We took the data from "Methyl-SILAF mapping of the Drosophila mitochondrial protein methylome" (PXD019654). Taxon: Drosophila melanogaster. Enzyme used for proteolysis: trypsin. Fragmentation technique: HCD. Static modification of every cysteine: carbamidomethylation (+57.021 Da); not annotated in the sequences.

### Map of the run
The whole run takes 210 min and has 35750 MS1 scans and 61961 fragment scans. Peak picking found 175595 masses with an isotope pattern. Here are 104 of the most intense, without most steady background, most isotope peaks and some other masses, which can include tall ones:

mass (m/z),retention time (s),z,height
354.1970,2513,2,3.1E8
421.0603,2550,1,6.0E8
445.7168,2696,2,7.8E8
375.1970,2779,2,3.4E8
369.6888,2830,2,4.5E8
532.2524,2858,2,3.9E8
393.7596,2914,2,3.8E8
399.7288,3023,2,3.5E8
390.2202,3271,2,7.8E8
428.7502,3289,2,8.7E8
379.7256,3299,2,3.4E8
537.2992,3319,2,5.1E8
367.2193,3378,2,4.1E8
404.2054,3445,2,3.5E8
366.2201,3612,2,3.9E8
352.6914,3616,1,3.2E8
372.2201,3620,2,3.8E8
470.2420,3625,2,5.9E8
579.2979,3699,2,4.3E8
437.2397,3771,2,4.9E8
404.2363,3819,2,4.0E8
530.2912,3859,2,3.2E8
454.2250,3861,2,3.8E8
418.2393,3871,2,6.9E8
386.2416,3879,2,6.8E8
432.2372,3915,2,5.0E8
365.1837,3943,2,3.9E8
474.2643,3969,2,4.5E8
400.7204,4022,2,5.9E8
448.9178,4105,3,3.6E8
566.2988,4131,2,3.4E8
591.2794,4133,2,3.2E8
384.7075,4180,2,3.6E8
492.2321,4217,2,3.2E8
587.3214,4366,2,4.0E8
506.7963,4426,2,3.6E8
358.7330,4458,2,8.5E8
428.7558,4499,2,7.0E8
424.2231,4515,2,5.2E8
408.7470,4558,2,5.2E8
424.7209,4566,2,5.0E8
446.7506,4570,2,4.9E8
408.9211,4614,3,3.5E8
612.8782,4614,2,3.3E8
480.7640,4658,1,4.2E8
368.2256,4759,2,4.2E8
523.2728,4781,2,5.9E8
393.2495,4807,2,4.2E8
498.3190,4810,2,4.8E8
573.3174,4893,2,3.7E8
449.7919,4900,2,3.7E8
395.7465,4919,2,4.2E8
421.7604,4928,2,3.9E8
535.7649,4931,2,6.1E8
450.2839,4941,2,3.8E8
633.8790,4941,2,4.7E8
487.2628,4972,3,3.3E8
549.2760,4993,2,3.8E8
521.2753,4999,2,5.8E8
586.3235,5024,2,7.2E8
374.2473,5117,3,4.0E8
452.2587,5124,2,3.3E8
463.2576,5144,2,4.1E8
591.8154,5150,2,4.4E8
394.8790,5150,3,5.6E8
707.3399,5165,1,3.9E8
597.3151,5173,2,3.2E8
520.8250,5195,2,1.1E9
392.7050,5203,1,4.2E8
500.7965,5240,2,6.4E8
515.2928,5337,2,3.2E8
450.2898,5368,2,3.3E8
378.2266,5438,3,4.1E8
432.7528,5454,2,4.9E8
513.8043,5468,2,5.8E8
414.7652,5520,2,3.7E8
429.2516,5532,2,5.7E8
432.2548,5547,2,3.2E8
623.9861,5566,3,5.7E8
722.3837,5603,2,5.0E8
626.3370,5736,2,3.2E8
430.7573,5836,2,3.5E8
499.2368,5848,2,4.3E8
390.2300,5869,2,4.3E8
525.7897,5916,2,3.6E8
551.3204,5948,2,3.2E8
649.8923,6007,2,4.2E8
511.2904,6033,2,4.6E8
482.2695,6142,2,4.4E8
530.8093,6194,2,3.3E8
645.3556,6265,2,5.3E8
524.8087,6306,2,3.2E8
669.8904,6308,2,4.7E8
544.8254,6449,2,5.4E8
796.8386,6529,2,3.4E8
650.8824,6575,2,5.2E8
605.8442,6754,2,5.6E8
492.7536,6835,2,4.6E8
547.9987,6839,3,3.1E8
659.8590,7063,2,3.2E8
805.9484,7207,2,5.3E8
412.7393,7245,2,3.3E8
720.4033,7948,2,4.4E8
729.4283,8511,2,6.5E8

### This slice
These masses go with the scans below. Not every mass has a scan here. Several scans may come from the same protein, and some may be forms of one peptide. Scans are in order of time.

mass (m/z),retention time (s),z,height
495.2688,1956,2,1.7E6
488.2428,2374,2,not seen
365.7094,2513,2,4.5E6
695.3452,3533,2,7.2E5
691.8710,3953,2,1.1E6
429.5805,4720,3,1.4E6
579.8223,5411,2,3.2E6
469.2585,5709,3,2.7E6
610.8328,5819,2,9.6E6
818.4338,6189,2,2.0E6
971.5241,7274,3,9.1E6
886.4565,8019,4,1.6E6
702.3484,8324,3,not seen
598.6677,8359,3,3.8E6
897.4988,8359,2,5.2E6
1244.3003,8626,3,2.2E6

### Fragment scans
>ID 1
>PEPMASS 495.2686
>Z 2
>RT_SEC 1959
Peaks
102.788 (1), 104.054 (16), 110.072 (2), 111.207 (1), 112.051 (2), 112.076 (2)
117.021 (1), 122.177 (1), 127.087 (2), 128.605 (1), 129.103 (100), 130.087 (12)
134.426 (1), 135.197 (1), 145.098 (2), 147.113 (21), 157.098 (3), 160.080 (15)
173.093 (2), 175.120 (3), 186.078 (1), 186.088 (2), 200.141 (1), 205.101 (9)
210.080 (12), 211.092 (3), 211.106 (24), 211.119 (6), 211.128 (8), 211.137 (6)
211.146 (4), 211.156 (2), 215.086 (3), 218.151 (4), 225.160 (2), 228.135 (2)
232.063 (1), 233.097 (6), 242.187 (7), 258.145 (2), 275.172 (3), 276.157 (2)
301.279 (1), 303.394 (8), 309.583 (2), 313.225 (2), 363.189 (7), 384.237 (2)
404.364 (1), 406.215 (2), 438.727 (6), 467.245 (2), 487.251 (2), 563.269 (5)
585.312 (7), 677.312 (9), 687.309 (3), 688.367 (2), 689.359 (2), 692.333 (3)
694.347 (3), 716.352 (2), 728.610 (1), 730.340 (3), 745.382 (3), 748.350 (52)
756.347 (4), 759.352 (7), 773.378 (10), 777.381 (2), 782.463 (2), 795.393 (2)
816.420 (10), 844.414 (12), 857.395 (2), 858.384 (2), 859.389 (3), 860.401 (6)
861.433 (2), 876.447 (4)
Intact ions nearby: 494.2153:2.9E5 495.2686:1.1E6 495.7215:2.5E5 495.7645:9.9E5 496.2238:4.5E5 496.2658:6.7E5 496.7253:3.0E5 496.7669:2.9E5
Top candidate: LKANAESEK
Estimated probability: 99%
Could also be: -
Interpreted peaks:
147.113 → y1
276.157 → y2
363.189 → y3
563.269 → y5
677.312 → y6
748.350 → y7
876.447 → y8
438.727 → y8++
242.187 → b2
313.225 → b3
129.103 → y1-H2O
130.087 → y1-NH3
258.145 → y2-H2O
730.340 → y7-H2O
225.160 → b2-NH3

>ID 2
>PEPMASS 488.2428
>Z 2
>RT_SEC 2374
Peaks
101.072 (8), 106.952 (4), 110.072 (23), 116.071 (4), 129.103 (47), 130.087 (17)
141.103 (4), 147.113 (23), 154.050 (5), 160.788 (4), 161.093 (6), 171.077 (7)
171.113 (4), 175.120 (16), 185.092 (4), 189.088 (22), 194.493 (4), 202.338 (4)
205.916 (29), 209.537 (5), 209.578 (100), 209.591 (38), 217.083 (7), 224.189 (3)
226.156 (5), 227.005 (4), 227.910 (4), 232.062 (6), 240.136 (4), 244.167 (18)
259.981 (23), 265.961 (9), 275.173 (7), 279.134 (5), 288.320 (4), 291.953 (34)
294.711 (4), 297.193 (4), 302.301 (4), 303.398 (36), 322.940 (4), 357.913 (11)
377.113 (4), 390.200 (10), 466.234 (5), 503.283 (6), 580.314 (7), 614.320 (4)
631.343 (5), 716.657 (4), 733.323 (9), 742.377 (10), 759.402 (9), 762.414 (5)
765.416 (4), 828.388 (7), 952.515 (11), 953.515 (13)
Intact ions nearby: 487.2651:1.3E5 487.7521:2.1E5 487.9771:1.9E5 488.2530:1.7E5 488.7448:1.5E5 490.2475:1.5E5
Top candidate: SEQQLDGAK
Estimated probability: 99%
Could also be: -
Interpreted peaks:
147.113 → y1
275.173 → y3
390.200 → y4
503.283 → y5
631.343 → y6
759.402 → y7
217.083 → b2
129.103 → y1-H2O
130.087 → y1-NH3
614.320 → y6-NH3
742.377 → y7-NH3
189.088 → a2
101.072 → immonium Q

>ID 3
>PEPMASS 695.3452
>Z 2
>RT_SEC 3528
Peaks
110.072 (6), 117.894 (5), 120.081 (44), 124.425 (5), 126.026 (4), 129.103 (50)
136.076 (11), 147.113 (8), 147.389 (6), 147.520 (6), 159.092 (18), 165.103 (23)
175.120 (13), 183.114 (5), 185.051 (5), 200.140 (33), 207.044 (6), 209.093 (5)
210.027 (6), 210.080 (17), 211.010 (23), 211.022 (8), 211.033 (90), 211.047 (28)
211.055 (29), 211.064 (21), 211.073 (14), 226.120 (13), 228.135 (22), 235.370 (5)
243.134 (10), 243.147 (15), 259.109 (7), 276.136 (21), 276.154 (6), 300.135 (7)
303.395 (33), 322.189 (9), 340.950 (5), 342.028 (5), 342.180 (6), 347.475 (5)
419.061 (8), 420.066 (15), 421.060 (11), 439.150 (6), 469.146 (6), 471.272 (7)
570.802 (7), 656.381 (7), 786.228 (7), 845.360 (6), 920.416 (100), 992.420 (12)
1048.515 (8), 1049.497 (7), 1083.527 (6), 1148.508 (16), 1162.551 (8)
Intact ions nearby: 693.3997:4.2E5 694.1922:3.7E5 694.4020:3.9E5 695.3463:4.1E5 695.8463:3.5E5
Top candidate: NLNKPENEEFR
Estimated probability: 99%
Could also be: -
Interpreted peaks:
175.120 → y1
322.189 → y2
920.416 → y7
1048.515 → y8
1162.551 → y9
228.135 → b2
342.180 → b3
200.140 → a2
120.081 → immonium F

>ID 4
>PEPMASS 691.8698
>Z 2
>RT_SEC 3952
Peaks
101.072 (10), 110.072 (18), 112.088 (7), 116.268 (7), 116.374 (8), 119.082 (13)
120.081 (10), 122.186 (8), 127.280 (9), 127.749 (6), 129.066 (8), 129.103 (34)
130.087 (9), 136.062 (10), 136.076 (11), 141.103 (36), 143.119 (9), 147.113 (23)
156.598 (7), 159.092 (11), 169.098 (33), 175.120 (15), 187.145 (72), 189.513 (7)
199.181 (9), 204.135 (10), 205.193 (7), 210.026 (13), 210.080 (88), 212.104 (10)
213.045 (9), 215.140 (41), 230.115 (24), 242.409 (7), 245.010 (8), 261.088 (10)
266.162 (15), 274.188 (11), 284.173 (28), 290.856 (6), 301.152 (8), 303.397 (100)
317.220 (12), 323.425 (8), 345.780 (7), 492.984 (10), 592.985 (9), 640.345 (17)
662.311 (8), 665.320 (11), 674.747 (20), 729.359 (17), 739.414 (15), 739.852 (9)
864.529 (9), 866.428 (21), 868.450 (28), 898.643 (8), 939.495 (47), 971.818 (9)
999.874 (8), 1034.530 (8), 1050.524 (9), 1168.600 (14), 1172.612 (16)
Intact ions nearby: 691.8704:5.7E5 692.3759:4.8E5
Top candidate: TLTQAEVNEIHK
Estimated probability: 99%
Could also be: -
Interpreted peaks:
147.113 → y1
284.173 → y2
640.345 → y5
739.414 → y6
868.450 → y7
939.495 → y8
1168.600 → y10
215.140 → b2
129.103 → y1-H2O
130.087 → y1-NH3
266.162 → y2-H2O
1050.524 → y9-NH3
187.145 → a2
301.152 → internal TQA
101.072 → immonium Q
110.072 → immonium H

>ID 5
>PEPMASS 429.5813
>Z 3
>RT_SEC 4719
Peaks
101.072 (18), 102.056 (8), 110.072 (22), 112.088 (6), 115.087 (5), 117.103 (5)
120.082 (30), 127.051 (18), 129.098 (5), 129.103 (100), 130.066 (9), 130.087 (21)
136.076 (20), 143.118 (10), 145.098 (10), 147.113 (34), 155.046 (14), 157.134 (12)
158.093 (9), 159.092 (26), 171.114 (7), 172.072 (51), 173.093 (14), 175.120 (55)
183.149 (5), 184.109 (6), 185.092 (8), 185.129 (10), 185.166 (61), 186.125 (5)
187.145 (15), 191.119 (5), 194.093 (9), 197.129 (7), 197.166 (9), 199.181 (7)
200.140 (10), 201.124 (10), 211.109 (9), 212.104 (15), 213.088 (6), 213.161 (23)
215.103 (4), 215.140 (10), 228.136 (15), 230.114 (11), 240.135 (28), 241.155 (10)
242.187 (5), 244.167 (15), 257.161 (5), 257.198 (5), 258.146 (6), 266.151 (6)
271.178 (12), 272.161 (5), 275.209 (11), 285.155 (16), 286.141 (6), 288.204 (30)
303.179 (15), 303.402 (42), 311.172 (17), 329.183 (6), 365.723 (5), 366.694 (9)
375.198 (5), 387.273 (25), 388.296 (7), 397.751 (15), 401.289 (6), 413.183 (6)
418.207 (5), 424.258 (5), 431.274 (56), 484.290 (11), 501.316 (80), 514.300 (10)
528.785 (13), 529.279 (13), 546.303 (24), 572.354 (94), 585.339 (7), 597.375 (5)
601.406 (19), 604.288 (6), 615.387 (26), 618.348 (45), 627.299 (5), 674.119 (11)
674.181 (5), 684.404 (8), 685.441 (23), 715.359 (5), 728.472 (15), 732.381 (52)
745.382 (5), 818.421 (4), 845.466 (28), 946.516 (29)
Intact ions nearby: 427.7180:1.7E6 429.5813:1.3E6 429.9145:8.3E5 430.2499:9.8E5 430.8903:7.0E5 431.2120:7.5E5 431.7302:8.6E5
Top candidate: IVQTIWDQRK
Estimated probability: 99%
Could also be: -
Interpreted peaks:
147.113 → y1
431.274 → y3
546.303 → y4
732.381 → y5
366.694 → y5++
845.466 → y6
946.516 → y7
213.161 → b2
129.103 → y1-H2O
130.087 → y1-NH3
529.279 → y4-NH3
715.359 → y5-NH3
528.785 → y8-H2O++
424.258 → b4-H2O
185.166 → a2
311.172 → internal VQT-H2O
329.183 → internal VQT
101.072 → immonium Q
112.088 → immonium R-NH3
159.092 → immonium W
Probably mixed in: GNLANVIR, 2+, precursor 428.76. Ions: b2 172.072, y1 175.120, b3 285.155, y2 288.204, y3 387.273, y4 501.316, y5 572.354, y6 685.441

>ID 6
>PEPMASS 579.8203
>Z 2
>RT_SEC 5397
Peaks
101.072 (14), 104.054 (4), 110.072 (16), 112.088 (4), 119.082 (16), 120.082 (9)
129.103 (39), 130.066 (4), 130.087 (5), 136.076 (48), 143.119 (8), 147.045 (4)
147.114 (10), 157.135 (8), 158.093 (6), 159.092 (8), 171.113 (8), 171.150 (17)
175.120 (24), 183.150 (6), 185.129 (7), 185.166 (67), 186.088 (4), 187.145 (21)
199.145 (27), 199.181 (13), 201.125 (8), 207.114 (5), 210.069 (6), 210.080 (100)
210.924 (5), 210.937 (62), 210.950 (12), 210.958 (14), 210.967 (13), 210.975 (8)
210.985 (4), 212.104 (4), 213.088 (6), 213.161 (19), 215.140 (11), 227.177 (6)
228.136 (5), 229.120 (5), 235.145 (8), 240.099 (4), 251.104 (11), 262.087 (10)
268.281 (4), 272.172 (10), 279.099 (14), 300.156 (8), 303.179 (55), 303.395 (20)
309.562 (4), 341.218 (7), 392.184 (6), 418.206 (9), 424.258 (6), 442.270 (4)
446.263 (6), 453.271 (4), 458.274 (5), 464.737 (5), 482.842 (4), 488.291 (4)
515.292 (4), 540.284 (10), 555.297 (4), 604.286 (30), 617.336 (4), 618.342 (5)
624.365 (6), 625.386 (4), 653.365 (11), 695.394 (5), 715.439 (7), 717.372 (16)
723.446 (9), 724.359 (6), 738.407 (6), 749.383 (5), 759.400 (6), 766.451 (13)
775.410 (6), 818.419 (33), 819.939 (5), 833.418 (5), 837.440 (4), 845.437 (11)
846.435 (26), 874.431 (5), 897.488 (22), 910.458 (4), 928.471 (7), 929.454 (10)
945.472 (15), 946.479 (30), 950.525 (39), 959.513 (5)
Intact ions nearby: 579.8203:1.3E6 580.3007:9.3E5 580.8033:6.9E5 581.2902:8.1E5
Compared with scan 5, the neutral mass is about 128.10 Da lighter. Shared peaks include that scan's b2. Moved by the same mass: scan 5's y3 to 303.179 (y2 here), y4 to 418.206 (y3 here), y5 to 604.286 (y4 here), y6 to 717.372 (y5 here), y7 to 818.419 (y6 here).
Top candidate: IVQTIWDQR
Estimated probability: 99%
Could also be: -
Interpreted peaks:
175.120 → y1
303.179 → y2
418.206 → y3
604.286 → y4
717.372 → y5
818.419 → y6
946.479 → y7
213.161 → b2
341.218 → b3
442.270 → b4
158.093 → y1-NH3
928.471 → y7-H2O
929.454 → y7-NH3
464.737 → y7-H2O++
424.258 → b4-H2O
185.166 → a2
101.072 → immonium Q
112.088 → immonium R-NH3
159.092 → immonium W

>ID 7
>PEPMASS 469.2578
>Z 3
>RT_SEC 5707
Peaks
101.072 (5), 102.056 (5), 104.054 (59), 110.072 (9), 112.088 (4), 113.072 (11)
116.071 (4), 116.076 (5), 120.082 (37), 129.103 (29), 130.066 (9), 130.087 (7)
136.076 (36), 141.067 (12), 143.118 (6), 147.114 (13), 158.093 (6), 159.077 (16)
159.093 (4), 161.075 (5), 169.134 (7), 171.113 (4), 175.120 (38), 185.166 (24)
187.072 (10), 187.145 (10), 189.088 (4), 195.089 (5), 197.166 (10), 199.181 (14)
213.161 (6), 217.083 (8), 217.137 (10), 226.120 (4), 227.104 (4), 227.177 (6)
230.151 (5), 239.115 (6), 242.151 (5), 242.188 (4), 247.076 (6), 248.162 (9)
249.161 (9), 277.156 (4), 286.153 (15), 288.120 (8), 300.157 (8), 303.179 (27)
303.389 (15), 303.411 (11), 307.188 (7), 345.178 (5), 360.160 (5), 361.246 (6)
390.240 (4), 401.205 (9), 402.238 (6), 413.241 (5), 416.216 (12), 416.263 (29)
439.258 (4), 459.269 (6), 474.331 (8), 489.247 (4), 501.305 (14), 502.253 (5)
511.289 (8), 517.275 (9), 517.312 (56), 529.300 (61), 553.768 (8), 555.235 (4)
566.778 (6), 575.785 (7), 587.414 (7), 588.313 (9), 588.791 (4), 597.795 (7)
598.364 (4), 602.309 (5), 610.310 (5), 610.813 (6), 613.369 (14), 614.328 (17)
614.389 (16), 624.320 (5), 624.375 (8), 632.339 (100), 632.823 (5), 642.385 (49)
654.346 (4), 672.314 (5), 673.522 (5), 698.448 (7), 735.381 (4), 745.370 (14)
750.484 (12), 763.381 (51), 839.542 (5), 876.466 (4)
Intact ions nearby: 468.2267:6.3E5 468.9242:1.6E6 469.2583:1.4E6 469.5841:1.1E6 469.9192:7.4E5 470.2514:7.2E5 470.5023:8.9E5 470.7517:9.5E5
Top candidate: KTDALLMDTLQR via the M+1 peak
Estimated probability: 99%
Could also be: -
Interpreted peaks:
175.120 → y1
303.179 → y2
416.263 → y3
517.312 → y4
632.339 → y5
763.381 → y6
876.466 → y7
588.313 → y10++
230.151 → b2
345.178 → b3
416.216 → b4
529.300 → b5
642.385 → b6
158.093 → y1-NH3
286.153 → y2-NH3
614.328 → y5-H2O
745.370 → y6-H2O
511.289 → b5-H2O
624.375 → b6-H2O
501.305 → a5
614.389 → a6
159.077 → internal DA-CO
187.072 → internal DA
189.088 → internal TD-CO
199.181 → internal LL-CO
217.083 → internal TD
227.177 → internal LL
242.151 → internal LQ
247.076 → internal MD
288.120 → internal TDA
300.157 → internal DAL
360.160 → internal LMD
401.205 → internal TDAL
413.241 → internal DALL
101.072 → immonium Q
104.054 → immonium M
112.088 → immonium R-NH3

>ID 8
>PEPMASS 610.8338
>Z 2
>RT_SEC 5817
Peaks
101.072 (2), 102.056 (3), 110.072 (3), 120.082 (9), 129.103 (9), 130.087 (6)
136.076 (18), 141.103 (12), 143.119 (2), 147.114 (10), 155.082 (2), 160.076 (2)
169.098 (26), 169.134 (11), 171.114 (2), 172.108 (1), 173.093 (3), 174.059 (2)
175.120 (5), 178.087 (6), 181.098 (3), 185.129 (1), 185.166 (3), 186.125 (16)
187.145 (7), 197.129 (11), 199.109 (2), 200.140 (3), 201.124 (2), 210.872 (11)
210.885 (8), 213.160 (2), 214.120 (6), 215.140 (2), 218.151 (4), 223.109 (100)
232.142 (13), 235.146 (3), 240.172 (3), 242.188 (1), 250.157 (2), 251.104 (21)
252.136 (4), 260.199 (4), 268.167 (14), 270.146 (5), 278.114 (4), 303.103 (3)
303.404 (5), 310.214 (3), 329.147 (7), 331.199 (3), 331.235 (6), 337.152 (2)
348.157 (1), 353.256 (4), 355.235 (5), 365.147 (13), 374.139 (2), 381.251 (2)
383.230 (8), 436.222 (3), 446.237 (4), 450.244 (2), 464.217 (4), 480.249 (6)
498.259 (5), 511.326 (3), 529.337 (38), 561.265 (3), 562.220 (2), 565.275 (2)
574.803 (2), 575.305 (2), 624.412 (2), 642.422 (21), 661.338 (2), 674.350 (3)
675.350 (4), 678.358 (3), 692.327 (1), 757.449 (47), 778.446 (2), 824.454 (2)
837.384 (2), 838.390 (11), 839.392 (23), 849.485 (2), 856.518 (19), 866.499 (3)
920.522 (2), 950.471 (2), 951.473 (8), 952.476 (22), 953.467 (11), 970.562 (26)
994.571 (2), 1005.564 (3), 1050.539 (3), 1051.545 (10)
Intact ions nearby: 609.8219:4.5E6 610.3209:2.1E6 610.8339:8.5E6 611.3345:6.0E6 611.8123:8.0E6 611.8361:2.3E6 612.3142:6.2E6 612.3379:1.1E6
Top candidate: NSYVPIESLAK
Estimated probability: 99%
Could also be: -
Interpreted peaks:
147.114 → y1
218.151 → y2
331.235 → y3
757.449 → y7
856.518 → y8
365.147 → b3
464.217 → b4
561.265 → b5
674.350 → b6
129.103 → y1-H2O
130.087 → y1-NH3
200.140 → y2-H2O
201.124 → y2-NH3
337.152 → a3
436.222 → a4
102.056 → immonium E
136.076 → immonium Y

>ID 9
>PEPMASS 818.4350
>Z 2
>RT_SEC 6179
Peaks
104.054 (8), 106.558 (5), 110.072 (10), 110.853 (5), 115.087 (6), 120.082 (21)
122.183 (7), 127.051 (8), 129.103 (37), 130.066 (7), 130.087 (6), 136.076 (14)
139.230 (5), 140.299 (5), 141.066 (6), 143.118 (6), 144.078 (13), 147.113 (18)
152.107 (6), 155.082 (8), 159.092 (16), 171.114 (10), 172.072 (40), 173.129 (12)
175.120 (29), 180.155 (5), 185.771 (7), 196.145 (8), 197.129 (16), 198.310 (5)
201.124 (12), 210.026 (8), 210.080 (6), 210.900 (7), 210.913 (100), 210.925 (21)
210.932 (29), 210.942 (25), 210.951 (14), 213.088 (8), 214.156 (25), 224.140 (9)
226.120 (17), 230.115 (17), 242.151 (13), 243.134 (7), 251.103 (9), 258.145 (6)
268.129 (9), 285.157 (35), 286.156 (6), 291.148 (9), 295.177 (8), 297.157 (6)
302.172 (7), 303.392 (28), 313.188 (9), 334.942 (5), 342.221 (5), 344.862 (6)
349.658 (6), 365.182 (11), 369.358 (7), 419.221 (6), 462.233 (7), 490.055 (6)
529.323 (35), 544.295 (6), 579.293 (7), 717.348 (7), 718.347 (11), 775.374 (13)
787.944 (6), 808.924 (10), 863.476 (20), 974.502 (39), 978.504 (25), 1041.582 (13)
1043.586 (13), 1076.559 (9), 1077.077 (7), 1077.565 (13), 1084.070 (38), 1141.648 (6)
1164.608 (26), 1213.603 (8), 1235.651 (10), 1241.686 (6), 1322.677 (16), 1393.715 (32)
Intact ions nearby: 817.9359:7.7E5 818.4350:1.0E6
Top candidate: QIASASVDSFNVQIR via the M+1 peak
Estimated probability: 99%
Could also be: -
Interpreted peaks:
175.120 → y1
863.476 → y7
978.504 → y8
1077.565 → y9
1164.608 → y10
1235.651 → y11
1322.677 → y12
1393.715 → y13
242.151 → b2
313.188 → b3
224.140 → b2-H2O
295.177 → b3-H2O
214.156 → a2
808.924 → precursor-H2O++
230.115 → internal ASA
258.145 → internal ASV
120.082 → immonium F

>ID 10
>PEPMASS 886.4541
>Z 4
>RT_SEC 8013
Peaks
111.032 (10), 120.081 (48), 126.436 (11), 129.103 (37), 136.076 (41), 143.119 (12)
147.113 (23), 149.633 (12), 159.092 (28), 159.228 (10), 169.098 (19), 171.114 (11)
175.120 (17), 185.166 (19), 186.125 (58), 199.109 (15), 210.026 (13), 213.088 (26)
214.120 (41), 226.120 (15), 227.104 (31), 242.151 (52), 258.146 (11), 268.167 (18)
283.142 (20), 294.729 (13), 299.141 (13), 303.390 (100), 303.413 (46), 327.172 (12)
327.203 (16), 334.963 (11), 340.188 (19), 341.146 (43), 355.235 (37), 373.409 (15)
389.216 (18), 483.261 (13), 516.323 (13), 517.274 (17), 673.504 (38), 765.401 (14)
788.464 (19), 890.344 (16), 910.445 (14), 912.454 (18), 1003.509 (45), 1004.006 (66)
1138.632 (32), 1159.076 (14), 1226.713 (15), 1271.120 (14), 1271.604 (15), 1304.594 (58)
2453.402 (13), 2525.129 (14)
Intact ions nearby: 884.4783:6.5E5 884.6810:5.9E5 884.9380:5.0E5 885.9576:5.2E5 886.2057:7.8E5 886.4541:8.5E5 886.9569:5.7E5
Top candidate: GLPENPNAFGPLTNLPDYTYLDGRPTPLGANQK via the M+2 peak
Estimated probability: 65%
Could also be: GLPENPN[Deamidated]AFGPLTNLPDYTYLDGRPTPLGANQK via the M+1 peak (10%); GLPEN[Deamidated]PNAFGPLTNLPDYTYLDGRPTPLGANQK via the M+1 peak (10%); GLPENPNAFGPLTN[Deamidated]LPDYTYLDGRPTPLGANQK via the M+1 peak (10%)
The extra dalton could be deamidation or an isotope peak.
Interpreted peaks for the first candidate:
147.113 → y1
389.216 → y3
517.274 → y5
1138.632 → y11
1003.509 → y18++
171.114 → b2
268.167 → b3
129.103 → y1-H2O
258.146 → y2-NH3
1159.076 → y21-NH3++
143.119 → a2
242.151 → internal LGA
283.142 → internal PNA
340.188 → internal LPE
341.146 → internal PEN
120.081 → immonium F
136.076 → immonium Y
1004.006 → y18++ isotope

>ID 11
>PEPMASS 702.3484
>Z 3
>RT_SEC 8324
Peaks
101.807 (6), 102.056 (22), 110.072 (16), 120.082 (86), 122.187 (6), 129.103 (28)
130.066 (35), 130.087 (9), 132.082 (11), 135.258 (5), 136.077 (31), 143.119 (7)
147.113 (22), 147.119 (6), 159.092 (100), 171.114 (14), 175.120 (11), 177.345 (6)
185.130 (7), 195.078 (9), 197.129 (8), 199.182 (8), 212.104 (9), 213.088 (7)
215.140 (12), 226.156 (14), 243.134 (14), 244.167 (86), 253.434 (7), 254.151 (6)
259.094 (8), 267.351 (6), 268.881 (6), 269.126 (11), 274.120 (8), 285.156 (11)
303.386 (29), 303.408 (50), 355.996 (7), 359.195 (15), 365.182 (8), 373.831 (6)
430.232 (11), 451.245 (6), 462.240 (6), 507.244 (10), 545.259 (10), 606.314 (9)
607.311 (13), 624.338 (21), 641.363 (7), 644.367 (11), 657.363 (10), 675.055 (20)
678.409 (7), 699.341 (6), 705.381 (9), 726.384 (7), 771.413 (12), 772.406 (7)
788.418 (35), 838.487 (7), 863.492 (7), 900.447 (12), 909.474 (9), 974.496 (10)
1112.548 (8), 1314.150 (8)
Top candidate: NPGLELFEETWSGTLADPK via the M+1 peak
Estimated probability: 99%
Could also be: -
Interpreted peaks:
147.113 → y1
244.167 → y2
359.195 → y3
430.232 → y4
644.367 → y6
788.418 → y8
974.496 → y9
212.104 → b2
269.126 → b3
624.338 → b6
771.413 → b7
900.447 → b8
129.103 → y1-H2O
130.087 → y1-NH3
226.156 → y2-H2O
195.078 → b2-NH3
365.182 → b4-NH3
607.311 → b6-NH3
143.119 → internal GL-CO
171.114 → internal GL
185.130 → internal LA
197.129 → internal TL-H2O
213.088 → internal DP
215.140 → internal TL
243.134 → internal LE
259.094 → internal EE
274.120 → internal WS
657.363 → internal PGLELF
102.056 → immonium E
120.082 → immonium F
159.092 → immonium W

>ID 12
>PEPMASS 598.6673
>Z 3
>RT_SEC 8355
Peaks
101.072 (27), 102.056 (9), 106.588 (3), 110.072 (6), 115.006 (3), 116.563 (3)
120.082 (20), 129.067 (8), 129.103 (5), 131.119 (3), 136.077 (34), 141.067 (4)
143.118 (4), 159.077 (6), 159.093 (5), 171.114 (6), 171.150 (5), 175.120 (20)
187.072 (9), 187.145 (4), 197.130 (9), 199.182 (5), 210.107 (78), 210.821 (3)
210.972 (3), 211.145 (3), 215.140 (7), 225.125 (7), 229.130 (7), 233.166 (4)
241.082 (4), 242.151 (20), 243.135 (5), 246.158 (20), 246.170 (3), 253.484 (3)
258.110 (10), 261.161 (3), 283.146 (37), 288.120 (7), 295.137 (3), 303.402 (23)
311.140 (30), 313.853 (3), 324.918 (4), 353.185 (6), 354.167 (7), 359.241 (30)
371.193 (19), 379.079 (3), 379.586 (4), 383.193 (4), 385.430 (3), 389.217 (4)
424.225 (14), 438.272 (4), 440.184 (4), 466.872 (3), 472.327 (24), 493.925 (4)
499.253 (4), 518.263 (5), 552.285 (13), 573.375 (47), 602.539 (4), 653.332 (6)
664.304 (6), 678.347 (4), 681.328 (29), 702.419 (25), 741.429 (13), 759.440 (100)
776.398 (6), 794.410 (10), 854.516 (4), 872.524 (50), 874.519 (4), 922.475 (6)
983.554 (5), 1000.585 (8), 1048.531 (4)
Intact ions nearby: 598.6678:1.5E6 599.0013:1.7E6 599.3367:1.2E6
Top candidate: YFLQEIQLGETLIAR
Estimated probability: 99%
Could also be: -
Interpreted peaks:
175.120 → y1
246.158 → y2
359.241 → y3
472.327 → y4
573.375 → y5
702.419 → y6
759.440 → y7
872.524 → y8
1000.585 → y9
311.140 → b2
424.225 → b3
552.285 → b4
681.328 → b5
794.410 → b6
922.475 → b7
229.130 → y2-NH3
741.429 → y7-H2O
854.516 → y8-H2O
983.554 → y9-NH3
664.304 → b5-NH3
776.398 → b6-H2O
283.146 → a2
653.332 → a5
143.118 → internal LG-CO
159.077 → internal GE-CO
171.114 → internal LG
187.072 → internal GE
187.145 → internal TL-CO
197.130 → internal TL-H2O
215.140 → internal TL
225.125 → internal EI-H2O
233.166 → internal FL-CO
242.151 → internal LQ
243.135 → internal EI
258.110 → internal QE
261.161 → internal FL
288.120 → internal GET
353.185 → internal LQE-H2O
371.193 → internal LQE
499.253 → internal QEIQ
518.263 → internal FLQE
101.072 → immonium Q
102.056 → immonium E
120.082 → immonium F
136.077 → immonium Y

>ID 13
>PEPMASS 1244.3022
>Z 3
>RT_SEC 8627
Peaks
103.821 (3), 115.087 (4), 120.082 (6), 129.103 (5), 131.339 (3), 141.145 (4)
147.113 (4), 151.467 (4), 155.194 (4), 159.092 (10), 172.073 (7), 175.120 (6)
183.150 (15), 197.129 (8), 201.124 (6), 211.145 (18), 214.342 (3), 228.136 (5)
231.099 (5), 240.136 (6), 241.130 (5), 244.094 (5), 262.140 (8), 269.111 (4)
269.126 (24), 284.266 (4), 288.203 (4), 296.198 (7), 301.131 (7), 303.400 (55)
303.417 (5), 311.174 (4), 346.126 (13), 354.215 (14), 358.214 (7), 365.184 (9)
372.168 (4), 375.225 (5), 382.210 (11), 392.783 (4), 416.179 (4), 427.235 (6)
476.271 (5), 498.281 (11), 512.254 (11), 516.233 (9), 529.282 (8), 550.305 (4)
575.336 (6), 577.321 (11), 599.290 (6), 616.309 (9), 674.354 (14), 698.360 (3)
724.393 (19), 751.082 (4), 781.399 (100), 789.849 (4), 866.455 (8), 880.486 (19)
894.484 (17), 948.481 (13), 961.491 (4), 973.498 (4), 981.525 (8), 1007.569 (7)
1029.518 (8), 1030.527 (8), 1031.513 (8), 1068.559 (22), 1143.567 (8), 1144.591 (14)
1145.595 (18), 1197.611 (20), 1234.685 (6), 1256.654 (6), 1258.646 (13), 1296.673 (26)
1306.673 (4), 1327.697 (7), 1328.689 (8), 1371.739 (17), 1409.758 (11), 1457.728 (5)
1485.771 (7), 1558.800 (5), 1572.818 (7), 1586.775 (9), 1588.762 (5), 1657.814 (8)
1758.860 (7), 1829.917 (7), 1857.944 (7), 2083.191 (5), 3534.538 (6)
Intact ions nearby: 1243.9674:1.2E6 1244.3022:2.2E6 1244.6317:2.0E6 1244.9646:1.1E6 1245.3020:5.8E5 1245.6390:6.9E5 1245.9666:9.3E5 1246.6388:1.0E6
Top candidate: GNPLFSVYDQMNPVVTVQQNFDNLLIPADHVSR via the M+3 peak
Estimated probability: 80%
Could also be: something unlisted (20%)
Interpreted peaks:
175.120 → y1
498.281 → y4
781.399 → y7
894.484 → y8
1007.569 → y9
1234.685 → y11
172.073 → b2
269.126 → b3
382.210 → b4
529.282 → b5
616.309 → b6
365.184 → b4-NH3
512.254 → b5-NH3
599.290 → b6-NH3
698.360 → b7-NH3
241.130 → a3
354.215 → a4
296.198 → internal PVV
311.174 → internal NPV
358.214 → internal PLF
120.082 → immonium F

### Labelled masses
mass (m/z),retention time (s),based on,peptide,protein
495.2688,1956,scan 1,LKANAESEK,mRpL52
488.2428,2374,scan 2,SEQQLDGAK,Tom20
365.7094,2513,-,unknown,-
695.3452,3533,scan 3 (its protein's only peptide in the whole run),NLNKPENEEFR,GH08173p (Q0E8E1) (rests on one peptide)
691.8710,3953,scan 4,TLTQAEVNEIHK,PheRS-m
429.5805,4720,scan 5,IVQTIWDQRK,Tsp42Ed
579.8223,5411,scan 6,IVQTIWDQR,Tsp42Ed
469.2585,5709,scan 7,KTDALLMDTLQR via the M+1 peak,Tsp42Ed
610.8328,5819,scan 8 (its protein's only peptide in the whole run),NSYVPIESLAK,Snoo (rests on one peptide)
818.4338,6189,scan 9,QIASASVDSFNVQIR via the M+1 peak,PheRS-m
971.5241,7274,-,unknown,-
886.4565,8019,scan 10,GLPENPNAFGPLTNLPDYTYLDGRPTPLGANQK via the M+2 peak (uncertain),mRpL52
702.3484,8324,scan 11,NPGLELFEETWSGTLADPK via the M+1 peak,PheRS-m
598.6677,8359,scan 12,YFLQEIQLGETLIAR,Tom20
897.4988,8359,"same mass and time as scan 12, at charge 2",YFLQEIQLGETLIAR,Tom20
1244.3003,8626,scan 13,GNPLFSVYDQMNPVVTVQQNFDNLLIPADHVSR via the M+3 peak (uncertain),"PheRS-m, if the peptide is right"

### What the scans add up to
- Scans 1 and 10: 2 peptides of Large ribosomal subunit protein mL52 (mRpL52, Q7JWG9). These scans cover residues 38-70 and 100-108 of its 126 residues.
- Scans 2 and 12: 2 peptides of LD34461p (Tom20, Q95RF6). These scans cover residues 70-84 and 148-156 of its 171 residues.
- Scans 4, 9 and 11: 3 peptides of Probable phenylalanine--tRNA ligase, mitochondrial (PheRS-m, O16129). These scans cover residues 194-212 and 427-453 of its 453 residues. Scan 13 may belong here too.
- Scans 5, 6 and 7: 3 peptides of Tetraspanin (Tsp42Ed, Q7JWV7). These scans cover residues 117-137 of its 227 residues.